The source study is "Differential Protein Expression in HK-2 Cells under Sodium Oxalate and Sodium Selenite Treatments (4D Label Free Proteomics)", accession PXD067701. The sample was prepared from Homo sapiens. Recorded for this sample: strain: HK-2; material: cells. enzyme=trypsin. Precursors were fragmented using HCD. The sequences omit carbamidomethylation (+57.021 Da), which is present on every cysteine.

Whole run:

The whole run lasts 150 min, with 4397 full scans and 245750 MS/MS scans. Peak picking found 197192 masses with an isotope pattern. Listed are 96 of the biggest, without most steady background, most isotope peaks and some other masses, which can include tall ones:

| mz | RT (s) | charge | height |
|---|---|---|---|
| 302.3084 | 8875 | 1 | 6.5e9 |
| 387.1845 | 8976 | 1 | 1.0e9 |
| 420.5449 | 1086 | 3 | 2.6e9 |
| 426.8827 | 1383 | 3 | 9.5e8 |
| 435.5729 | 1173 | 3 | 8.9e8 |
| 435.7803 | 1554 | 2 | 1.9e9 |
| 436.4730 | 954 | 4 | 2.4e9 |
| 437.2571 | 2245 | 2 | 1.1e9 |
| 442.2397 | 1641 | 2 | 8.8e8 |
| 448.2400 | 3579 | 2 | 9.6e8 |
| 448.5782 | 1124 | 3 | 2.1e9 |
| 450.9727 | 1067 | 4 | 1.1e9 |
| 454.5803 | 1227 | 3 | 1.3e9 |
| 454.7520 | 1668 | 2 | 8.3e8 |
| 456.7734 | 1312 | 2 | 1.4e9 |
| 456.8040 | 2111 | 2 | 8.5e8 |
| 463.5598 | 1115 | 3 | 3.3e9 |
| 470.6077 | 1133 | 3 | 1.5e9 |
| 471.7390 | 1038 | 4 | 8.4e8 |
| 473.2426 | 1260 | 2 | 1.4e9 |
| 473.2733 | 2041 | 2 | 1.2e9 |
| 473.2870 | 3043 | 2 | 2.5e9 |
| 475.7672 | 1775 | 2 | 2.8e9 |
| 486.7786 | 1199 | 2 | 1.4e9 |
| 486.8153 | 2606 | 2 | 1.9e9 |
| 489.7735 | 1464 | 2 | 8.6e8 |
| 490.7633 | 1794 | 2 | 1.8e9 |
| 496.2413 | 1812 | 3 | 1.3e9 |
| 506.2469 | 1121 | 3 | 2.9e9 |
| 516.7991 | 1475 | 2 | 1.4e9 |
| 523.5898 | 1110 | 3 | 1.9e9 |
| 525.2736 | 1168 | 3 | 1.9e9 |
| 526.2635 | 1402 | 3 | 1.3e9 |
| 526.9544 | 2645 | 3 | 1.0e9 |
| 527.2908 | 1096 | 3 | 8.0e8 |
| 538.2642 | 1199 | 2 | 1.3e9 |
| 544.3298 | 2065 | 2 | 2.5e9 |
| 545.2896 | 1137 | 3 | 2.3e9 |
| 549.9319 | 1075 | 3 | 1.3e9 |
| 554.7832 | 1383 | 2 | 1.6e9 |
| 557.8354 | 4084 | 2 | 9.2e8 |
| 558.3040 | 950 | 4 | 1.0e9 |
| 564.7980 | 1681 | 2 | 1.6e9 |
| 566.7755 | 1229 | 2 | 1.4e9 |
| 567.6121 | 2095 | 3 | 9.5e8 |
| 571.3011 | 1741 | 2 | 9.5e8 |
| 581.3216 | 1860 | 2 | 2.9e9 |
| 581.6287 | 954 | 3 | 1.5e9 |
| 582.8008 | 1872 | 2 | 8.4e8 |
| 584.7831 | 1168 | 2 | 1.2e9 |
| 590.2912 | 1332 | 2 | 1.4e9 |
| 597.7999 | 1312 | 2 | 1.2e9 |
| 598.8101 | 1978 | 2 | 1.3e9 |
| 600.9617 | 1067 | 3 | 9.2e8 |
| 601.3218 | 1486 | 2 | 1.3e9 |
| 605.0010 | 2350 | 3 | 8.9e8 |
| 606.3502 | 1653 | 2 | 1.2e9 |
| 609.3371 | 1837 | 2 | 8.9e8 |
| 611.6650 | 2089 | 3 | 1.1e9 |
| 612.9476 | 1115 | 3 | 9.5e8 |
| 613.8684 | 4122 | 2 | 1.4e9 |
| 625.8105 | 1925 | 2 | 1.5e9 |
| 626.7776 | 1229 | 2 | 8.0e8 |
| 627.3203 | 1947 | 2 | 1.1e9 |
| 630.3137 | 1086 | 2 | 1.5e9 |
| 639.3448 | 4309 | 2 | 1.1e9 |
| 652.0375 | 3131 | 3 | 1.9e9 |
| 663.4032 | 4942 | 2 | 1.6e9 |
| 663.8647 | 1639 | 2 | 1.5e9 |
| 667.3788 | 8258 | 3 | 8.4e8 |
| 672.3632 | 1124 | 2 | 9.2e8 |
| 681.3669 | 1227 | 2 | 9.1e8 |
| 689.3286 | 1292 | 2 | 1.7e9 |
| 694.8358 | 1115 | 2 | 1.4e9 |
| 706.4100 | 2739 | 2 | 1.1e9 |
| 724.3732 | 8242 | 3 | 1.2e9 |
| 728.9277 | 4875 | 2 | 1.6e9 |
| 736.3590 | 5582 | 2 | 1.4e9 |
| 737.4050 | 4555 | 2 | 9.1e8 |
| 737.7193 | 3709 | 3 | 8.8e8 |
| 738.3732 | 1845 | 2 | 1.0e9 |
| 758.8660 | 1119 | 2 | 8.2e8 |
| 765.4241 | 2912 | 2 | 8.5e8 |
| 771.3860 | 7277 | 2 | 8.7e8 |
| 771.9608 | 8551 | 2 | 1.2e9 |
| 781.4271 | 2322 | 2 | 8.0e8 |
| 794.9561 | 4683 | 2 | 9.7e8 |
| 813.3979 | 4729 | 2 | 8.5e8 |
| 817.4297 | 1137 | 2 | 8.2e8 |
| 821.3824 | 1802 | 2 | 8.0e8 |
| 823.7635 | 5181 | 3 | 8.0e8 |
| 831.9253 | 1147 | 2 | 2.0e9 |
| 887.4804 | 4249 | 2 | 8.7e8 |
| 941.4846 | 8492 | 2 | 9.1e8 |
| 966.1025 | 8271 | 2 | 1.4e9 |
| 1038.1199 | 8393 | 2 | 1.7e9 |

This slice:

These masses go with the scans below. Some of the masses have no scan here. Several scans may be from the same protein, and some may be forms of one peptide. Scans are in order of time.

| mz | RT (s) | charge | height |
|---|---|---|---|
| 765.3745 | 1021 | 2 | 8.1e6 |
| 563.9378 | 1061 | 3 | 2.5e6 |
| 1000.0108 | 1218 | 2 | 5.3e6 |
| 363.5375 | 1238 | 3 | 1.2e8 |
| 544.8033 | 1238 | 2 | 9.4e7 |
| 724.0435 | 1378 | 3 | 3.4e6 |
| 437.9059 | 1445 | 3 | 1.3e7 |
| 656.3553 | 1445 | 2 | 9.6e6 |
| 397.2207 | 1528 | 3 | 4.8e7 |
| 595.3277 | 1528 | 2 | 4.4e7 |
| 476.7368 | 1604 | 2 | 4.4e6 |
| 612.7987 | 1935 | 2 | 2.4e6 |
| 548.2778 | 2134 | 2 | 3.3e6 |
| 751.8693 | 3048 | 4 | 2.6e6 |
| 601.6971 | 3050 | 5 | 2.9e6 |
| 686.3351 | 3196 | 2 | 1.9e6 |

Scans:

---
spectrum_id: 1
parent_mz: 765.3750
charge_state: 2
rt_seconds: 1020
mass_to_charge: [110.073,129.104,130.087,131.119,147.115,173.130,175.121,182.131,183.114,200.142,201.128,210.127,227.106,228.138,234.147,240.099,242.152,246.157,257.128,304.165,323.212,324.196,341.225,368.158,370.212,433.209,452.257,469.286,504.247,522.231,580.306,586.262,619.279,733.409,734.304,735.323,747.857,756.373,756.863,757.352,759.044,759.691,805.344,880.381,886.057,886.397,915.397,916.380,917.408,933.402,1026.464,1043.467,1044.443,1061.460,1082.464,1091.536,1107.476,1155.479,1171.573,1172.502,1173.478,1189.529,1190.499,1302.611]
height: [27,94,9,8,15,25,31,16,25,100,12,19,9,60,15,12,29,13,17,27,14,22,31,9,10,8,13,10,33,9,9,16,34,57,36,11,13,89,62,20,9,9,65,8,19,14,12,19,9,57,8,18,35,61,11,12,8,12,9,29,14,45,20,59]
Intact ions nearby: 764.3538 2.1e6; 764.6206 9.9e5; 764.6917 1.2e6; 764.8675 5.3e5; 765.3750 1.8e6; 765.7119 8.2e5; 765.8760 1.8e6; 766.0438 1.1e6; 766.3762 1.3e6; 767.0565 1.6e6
Sequences that fit:
- QVLQQQADDAEER (high, 99%)
Protein: Isoform 2 of Tropomyosin alpha-3 chain (TPM3, P06753-2) (or a close relative)
Annotation:
- y(1), 175.121
- y(2), 304.165
- y(3), 433.209
- y(4), 504.247
- y(5), 619.279
- y(6), 734.304
- y(7), 805.344
- y(8), 933.402
- y(9), 1061.460
- y(10), 1189.529
- y(11), 1302.611
- b(2), 228.138
- b(3), 341.225
- b(4), 469.286
- y(8)-H2O, 915.397
- y(8)-NH3, 916.380
- y(9)-NH3, 1044.443
- y(9)-H2O++, 522.231
- y(10)-NH3, 1172.502
- y(10)-H2O++, 586.262
- b(2)-H2O, 210.127
- b(3)-H2O, 323.212
- b(3)-NH3, 324.196
- b(4)-NH3, 452.257
- a(2), 200.142
- parent-H2O++, 756.373
- parent-NH3++, 756.863
- int LQ, 242.152
- int QQ, 257.128
- int LQQ, 370.212

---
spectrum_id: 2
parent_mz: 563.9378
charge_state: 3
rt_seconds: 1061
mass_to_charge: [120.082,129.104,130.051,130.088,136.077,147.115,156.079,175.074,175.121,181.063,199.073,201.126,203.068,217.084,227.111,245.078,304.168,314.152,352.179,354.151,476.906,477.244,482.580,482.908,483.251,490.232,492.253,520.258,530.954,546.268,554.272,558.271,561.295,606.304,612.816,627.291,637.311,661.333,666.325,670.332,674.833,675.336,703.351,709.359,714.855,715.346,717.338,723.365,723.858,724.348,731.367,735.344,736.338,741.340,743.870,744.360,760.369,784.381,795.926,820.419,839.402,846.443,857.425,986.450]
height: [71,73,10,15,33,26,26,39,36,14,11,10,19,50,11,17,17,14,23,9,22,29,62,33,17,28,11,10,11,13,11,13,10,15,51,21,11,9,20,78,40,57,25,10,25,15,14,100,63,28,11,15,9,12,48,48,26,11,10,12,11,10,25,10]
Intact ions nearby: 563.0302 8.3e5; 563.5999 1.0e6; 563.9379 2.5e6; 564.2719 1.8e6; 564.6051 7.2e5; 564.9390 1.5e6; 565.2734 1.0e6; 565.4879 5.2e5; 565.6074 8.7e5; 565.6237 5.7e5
Sequences that fit:
- DEPPRAPWNHGEER (high, 99%)
Protein: YLP motif-containing protein 1 (YLPM1, P49750)
Annotation:
- y(1), 175.121
- y(2), 304.168
- y(4), 490.232
- y(5), 627.291
- y(5)++, 314.152
- y(6), 741.340
- y(11)++, 674.833
- y(12)++, 723.365
- y(12)+++, 482.580
- b(2), 245.078
- b(6), 666.325
- y(12)-NH3++, 714.855
- a(2), 217.084
- parent-NH3+++, 558.271
- y(11)++ isotope, 675.336

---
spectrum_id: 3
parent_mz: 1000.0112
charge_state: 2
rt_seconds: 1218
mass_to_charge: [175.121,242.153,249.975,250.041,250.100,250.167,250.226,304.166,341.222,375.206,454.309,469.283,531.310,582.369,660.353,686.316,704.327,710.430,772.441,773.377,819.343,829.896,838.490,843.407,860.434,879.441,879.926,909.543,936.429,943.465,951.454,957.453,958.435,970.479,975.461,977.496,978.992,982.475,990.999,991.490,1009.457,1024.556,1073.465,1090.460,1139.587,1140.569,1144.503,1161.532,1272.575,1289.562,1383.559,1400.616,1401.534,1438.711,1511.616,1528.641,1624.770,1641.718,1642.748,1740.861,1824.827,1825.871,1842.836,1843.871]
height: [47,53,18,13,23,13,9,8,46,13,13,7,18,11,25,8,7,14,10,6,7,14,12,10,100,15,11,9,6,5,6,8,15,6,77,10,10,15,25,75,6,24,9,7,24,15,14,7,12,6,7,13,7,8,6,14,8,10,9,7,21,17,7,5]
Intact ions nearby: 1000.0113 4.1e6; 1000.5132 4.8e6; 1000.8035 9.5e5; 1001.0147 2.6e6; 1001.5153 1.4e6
Sequences that fit:
- IQVLQQQADDAEERAER (high, 99%)
Protein: Isoform 2 of Tropomyosin alpha-3 chain (TPM3, P06753-2) (or a close relative)
Annotation:
- y(1), 175.121
- y(2), 304.166
- y(3), 375.206
- y(4), 531.310
- y(5), 660.353
- y(7), 860.434
- y(8), 975.461
- y(10), 1161.532
- y(14)++, 829.896
- y(15)++, 879.441
- y(16)++, 943.465
- b(2), 242.153
- b(3), 341.222
- b(4), 454.309
- b(5), 582.369
- b(6), 710.430
- b(7), 838.490
- b(9), 1024.556
- b(10), 1139.587
- y(7)-NH3, 843.407
- y(8)-H2O, 957.453
- y(8)-NH3, 958.435
- y(9)-NH3, 1073.465
- y(10)-NH3, 1144.503
- y(11)-NH3, 1272.575
- y(12)-NH3, 1400.616
- parent-H2O++, 990.999
- parent-NH3++, 991.490
- int QVLQ, 469.283

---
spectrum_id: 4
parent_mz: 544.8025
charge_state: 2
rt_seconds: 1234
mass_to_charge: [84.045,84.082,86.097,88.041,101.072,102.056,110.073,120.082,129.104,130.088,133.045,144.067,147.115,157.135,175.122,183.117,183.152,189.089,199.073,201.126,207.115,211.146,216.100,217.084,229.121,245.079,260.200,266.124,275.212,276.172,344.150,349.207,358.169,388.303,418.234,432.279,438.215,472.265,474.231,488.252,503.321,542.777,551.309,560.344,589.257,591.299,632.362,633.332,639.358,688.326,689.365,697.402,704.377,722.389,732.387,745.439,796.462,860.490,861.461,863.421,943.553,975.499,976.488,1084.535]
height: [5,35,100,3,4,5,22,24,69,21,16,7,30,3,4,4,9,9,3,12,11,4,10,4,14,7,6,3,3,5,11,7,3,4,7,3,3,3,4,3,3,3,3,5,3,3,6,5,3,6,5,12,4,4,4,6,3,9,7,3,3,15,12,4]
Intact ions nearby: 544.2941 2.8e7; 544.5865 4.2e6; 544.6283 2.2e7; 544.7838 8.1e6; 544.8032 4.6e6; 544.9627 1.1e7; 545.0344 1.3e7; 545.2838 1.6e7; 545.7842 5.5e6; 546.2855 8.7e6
Sequences that fit:
- IDDLEDKLK (high, 99%)
Protein: Isoform 2 of Tropomyosin alpha-3 chain (TPM3, P06753-2)
Annotation:
- y(1), 147.115
- y(2), 260.200
- y(4), 503.321
- y(5), 632.362
- y(6), 745.439
- y(7), 860.490
- y(8), 975.499
- y(8)++, 488.252
- b(2), 229.121
- b(3), 344.150
- y(1)-H2O, 129.104
- y(1)-NH3, 130.088
- a(2), 201.126
- imm E-H2O, 84.045
- imm K-NH3, 84.082
- imm L/I, 86.097
- imm D, 88.041
- imm E, 102.056

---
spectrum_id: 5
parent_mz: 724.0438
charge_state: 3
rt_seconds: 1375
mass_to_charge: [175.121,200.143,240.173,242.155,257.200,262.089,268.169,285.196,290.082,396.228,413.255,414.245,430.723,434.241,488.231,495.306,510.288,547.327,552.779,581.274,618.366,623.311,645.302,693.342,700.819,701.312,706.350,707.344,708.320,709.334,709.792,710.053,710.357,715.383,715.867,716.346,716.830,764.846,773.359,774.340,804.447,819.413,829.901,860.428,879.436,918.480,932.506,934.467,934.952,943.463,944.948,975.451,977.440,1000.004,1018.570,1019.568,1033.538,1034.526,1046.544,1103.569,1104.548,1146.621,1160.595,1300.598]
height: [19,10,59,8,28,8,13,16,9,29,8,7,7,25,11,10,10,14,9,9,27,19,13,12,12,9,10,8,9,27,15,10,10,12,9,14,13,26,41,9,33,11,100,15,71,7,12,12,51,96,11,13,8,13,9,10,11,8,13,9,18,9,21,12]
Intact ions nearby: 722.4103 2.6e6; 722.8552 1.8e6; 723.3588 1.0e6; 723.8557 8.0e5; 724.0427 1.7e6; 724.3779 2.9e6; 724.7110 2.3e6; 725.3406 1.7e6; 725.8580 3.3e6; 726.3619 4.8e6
Against scan 3, the neutral mass is about 171.10 Da heavier. Shared peaks include scan 3's y(1), y(7), y(8), y(14)++, y(15)++ and y(16)++. Moved by the same mass: that scan's b(2) to 413.255 (b(3) here).
Sequences that fit:
- K(carb)IQVLQQQADDAEERAER (fairly high, 90%)
Protein: Isoform 2 of Tropomyosin alpha-3 chain (TPM3, P06753-2) (or a close relative)
Annotation:
- y(1), 175.121
- y(7), 860.428
- y(7)++, 430.723
- y(8), 975.451
- y(8)++, 488.231
- y(10)++, 581.274
- y(11)++, 645.302
- y(12)++, 709.334
- y(13)++, 773.359
- y(14)++, 829.901
- y(15)++, 879.436
- y(16)++, 943.463
- y(17)++, 1000.004
- b(2), 285.196
- b(3), 413.255
- y(12)-NH3++, 700.819
- y(13)-NH3++, 764.846
- y(16)-H2O++, 934.467
- y(16)-NH3++, 934.952
- b(2)-NH3, 268.169
- b(3)-NH3, 396.228
- b(4)-NH3, 495.306
- a(2), 257.200
- int IQ, 242.155

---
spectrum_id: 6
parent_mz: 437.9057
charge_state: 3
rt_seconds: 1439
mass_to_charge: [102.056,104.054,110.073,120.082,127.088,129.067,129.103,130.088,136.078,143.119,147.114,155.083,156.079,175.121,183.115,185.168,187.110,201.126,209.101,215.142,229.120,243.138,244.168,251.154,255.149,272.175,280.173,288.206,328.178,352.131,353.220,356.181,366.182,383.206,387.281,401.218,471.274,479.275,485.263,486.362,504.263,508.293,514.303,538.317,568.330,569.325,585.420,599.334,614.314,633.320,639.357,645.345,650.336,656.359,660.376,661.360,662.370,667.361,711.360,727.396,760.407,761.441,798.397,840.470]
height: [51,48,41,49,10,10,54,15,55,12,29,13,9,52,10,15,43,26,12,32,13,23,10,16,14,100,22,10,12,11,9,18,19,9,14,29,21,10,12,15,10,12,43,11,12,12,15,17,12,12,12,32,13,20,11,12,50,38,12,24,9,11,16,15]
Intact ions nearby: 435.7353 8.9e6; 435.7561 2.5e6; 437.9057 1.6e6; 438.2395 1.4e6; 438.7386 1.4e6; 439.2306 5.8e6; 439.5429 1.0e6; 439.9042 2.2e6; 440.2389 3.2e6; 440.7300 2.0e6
Sequences that fit:
- NGRPLEMIEPR (high, 99%)
Protein: Small ribosomal subunit protein uS9 (RPS16, P62249)
Annotation:
- y(1), 175.121
- y(2), 272.175
- y(3), 401.218
- y(4), 514.303
- y(5), 645.345
- y(10)++, 599.334
- b(3), 328.178
- b(5), 538.317
- b(6), 667.361
- b(7), 798.397
- y(2)-NH3, 255.149
- y(3)-H2O, 383.206
- b(3)-NH3++, 156.079
- b(6)-NH3, 650.336
- imm E, 102.056
- imm M, 104.054

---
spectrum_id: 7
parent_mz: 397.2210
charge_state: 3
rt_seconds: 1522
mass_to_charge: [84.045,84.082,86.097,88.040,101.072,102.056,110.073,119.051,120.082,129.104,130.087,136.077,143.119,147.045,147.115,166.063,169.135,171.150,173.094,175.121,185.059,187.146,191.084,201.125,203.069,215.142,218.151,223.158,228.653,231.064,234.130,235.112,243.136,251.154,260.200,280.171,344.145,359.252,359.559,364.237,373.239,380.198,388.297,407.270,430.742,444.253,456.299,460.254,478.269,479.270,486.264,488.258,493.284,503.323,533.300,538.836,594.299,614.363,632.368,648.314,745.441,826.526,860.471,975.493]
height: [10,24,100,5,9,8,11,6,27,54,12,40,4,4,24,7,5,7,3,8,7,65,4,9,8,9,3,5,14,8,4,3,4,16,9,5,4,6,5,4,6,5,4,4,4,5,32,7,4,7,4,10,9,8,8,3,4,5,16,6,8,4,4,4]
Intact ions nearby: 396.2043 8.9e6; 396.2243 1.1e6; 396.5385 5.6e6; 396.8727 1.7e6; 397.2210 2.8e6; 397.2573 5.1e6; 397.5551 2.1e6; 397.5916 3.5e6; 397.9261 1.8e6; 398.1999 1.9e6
Compared with scan 4, the neutral mass is about 101.05 Da heavier. The peaks in common include scan 4's y(1), y(2), y(4), y(5), y(6), y(7), y(8) and y(8)++.
Sequences that fit:
- TIDDLEDKLK (high, 99%)
Protein: Isoform 2 of Tropomyosin alpha-3 chain (TPM3, P06753-2)
Annotation:
- y(1), 147.115
- y(2), 260.200
- y(3), 388.297
- y(4), 503.323
- y(5), 632.368
- y(6), 745.441
- y(7), 860.471
- y(7)++, 430.742
- y(8), 975.493
- y(8)++, 488.258
- b(2), 215.142
- y(1)-H2O, 129.104
- y(1)-NH3, 130.087
- y(5)-H2O, 614.363
- a(2), 187.146
- int IDD, 344.145
- int LEDK, 486.264
- imm E-H2O, 84.045
- imm K-NH3, 84.082
- imm L/I, 86.097
- imm D, 88.040
- imm E, 102.056

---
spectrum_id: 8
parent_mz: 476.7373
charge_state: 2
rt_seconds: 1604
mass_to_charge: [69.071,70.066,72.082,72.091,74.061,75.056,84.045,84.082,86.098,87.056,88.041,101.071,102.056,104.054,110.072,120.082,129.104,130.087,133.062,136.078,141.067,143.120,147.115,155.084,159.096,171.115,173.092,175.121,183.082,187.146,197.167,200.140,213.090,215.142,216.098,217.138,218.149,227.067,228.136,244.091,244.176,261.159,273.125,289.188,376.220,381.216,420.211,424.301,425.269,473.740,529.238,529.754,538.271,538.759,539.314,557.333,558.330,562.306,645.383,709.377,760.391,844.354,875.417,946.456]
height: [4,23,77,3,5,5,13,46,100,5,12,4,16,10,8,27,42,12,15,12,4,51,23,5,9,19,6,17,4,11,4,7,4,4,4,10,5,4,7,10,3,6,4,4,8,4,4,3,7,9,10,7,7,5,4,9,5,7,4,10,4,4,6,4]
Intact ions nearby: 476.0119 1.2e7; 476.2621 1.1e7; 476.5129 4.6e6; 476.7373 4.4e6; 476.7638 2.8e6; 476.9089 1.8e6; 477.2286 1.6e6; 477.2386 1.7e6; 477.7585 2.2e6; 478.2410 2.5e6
Sequences that fit:
- DQFWSAAK (fairly high, 95%)
Protein: YLP motif-containing protein 1 (YLPM1, P49750)
Annotation:
- y(1), 147.115
- y(2), 218.149
- y(3), 289.188
- y(4), 376.220
- y(5), 562.306
- y(6), 709.377
- b(2), 244.091
- y(1)-H2O, 129.104
- y(1)-NH3, 130.087
- y(2)-H2O, 200.140
- b(2)-NH3, 227.067
- a(1), 88.041
- a(2), 216.098
- imm Q-NH3, 84.045
- imm K-NH3, 84.082
- imm Q, 101.071
- imm F, 120.082

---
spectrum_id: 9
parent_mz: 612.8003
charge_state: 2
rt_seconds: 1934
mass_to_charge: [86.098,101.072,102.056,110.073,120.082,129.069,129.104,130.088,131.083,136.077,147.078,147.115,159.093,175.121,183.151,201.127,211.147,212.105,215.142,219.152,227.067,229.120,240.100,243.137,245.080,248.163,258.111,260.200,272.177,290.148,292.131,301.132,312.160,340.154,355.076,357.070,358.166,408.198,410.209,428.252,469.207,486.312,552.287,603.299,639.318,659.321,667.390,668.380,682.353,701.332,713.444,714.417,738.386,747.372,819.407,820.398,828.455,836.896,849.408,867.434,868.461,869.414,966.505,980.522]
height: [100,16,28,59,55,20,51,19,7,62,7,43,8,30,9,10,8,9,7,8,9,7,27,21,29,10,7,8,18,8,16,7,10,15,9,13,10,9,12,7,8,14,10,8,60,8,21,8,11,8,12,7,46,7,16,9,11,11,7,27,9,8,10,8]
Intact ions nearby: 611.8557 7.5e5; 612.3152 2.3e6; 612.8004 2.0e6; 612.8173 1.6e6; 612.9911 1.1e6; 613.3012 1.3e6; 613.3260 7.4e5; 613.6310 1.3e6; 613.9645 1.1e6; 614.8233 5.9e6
Sequences that fit:
- EDLEVSTFER (high, 99%)
Protein: 3-ketodihydrosphingosine reductase (KDSR, Q06136)
Annotation:
- y(1), 175.121
- y(4), 552.287
- y(5), 639.318
- y(6), 738.386
- y(7), 867.434
- y(8), 980.522
- b(2), 245.080
- b(3), 358.166
- b(2)-H2O, 227.067
- b(3)-H2O, 340.154
- a(1), 102.056
- imm L/I, 86.098
- imm F, 120.082

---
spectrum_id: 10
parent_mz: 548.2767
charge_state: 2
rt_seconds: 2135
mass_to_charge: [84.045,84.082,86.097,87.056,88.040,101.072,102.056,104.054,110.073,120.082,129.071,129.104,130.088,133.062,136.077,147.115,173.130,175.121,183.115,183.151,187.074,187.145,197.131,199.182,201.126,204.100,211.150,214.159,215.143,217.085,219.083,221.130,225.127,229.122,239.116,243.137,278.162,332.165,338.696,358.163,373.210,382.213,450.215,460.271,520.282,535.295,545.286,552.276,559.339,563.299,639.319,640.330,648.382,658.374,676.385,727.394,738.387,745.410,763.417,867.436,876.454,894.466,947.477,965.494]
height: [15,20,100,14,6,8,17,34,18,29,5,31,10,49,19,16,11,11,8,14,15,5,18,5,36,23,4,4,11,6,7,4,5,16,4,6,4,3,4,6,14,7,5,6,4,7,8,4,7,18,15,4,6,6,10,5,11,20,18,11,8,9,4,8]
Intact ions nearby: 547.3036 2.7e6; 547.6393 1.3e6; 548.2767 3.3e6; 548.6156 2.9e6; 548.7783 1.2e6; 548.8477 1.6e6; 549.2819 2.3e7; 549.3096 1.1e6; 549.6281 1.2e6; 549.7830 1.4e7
Compared with scan 9, the neutral mass is about 129.05 Da lighter. Recurring here: that scan's y(1), y(5), y(6) and y(7). Shifted by that mass: scan 9's b(3) to 229.122 (b(2) here).
Sequences that fit:
- DLEVSTFER (medium, 75%)
Protein: 3-ketodihydrosphingosine reductase (KDSR, Q06136), if the peptide is right
Annotation:
- y(1), 175.121
- y(5), 639.319
- y(6), 738.387
- y(7), 867.436
- b(2), 229.122
- b(3), 358.163
- a(1), 88.040
- a(2), 201.126
- imm E-H2O, 84.045
- imm L/I, 86.097
- imm E, 102.056
- imm F, 120.082

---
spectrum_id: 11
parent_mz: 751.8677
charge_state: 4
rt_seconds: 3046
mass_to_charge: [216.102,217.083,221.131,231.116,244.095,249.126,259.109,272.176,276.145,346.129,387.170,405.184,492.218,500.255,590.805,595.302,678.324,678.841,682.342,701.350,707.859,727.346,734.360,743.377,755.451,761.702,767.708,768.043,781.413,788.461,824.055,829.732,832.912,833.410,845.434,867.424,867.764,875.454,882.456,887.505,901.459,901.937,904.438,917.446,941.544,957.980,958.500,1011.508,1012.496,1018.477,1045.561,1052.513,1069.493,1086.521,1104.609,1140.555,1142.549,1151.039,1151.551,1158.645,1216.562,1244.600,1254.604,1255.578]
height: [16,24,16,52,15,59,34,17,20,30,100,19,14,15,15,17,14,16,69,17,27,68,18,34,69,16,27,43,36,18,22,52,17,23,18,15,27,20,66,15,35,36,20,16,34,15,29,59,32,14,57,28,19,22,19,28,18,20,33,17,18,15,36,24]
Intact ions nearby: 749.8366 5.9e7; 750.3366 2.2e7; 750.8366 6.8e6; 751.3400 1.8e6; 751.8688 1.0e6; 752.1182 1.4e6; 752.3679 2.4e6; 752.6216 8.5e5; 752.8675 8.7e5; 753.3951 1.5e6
Sequences that fit:
- EFQLWEEQLHSYPHKDQLQEYEK (fairly high, 90%)
Protein: YLP motif-containing protein 1 (YLPM1, P49750)
Annotation:
- y(8), 1052.513
- y(9)++, 590.805
- y(11)++, 707.859
- y(13)++, 832.912
- y(15)++, 957.980
- y(17)++, 1086.521
- y(18)++, 1151.039
- y(18)+++, 767.708
- y(19)+++, 829.732
- y(20)+++, 867.424
- b(3), 405.184
- y(5)-H2O, 678.324
- y(18)-NH3++, 1142.549
- b(2)-H2O, 259.109
- b(3)-H2O, 387.170
- b(4)-H2O, 500.255
- a(2), 249.126
- y(18)+++ isotope, 768.043
- y(13)++ isotope, 833.410
- y(20)+++ isotope, 867.764

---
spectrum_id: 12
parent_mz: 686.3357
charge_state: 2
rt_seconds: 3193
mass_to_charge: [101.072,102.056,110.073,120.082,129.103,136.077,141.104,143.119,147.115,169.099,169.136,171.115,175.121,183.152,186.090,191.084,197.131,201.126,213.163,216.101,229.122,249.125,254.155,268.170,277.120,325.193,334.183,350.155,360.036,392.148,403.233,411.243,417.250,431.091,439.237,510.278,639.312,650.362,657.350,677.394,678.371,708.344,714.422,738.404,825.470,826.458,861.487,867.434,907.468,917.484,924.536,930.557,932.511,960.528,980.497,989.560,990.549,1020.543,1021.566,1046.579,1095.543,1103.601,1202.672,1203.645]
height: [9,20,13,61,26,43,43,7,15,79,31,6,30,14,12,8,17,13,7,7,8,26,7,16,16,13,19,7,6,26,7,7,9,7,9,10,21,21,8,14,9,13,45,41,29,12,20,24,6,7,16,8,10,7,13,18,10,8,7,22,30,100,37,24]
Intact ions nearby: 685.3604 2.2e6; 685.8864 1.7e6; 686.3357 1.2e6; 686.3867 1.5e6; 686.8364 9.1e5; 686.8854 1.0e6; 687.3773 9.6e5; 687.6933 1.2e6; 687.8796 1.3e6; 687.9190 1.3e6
Relative to scan 9, this peptide measures about 147.07 Da heavier. Recurring here: scan 9's y(1), y(5) and y(7). Moved by the same mass: that scan's b(2) to 392.148 (b(3) here).
Sequences that fit:
- FEDLEVSTFER (high, 99%)
Protein: 3-ketodihydrosphingosine reductase (KDSR, Q06136)
Annotation:
- y(1), 175.121
- y(5), 639.312
- y(7), 867.434
- y(8), 980.497
- y(9), 1095.543
- b(2), 277.120
- b(3), 392.148
- a(2), 249.125
- imm E, 102.056
- imm F, 120.082

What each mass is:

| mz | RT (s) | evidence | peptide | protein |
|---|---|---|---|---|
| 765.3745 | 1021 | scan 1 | QVLQQQADDAEER | TPM3 (or a close relative) |
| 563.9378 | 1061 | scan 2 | DEPPRAPWNHGEER | YLPM1 |
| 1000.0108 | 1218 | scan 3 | IQVLQQQADDAEERAER | TPM3 (or a close relative) |
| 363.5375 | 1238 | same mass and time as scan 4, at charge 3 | IDDLEDKLK | TPM3 |
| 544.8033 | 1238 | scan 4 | IDDLEDKLK | TPM3 |
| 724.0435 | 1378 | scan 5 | K(carb)IQVLQQQADDAEERAER | TPM3 (or a close relative) |
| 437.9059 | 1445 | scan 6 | NGRPLEMIEPR | RPS16 |
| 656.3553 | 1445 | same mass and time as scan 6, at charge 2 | NGRPLEMIEPR | RPS16 |
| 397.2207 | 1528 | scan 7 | TIDDLEDKLK | TPM3 |
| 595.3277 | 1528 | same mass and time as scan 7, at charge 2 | TIDDLEDKLK | TPM3 |
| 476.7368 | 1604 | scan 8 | DQFWSAAK | YLPM1 |
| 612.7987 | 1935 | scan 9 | EDLEVSTFER | KDSR |
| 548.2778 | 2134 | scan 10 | DLEVSTFER (uncertain) | KDSR, if the peptide is right |
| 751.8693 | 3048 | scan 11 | EFQLWEEQLHSYPHKDQLQEYEK | YLPM1 |
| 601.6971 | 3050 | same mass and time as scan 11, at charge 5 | EFQLWEEQLHSYPHKDQLQEYEK | YLPM1 |
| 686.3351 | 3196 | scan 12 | FEDLEVSTFER | KDSR |

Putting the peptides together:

- Scans 1, 3, 4, 5 and 7: 5 peptides of Isoform 2 of Tropomyosin alpha-3 chain (TPM3, P06753-2). These scans cover residues 13-30 and 216-225 of its 248 residues. 3 of the peptides could also come from a close relative.
- Scans 2, 8 and 11: 3 peptides of YLP motif-containing protein 1 (YLPM1, P49750). These scans cover residues 458-480, 1186-1199 and 1942-1949 of its 2146 residues.
- Scans 9 and 12: 2 peptides of 3-ketodihydrosphingosine reductase (KDSR, Q06136). These scans cover residues 130-140 of its 332 residues. Scan 10 may belong here too.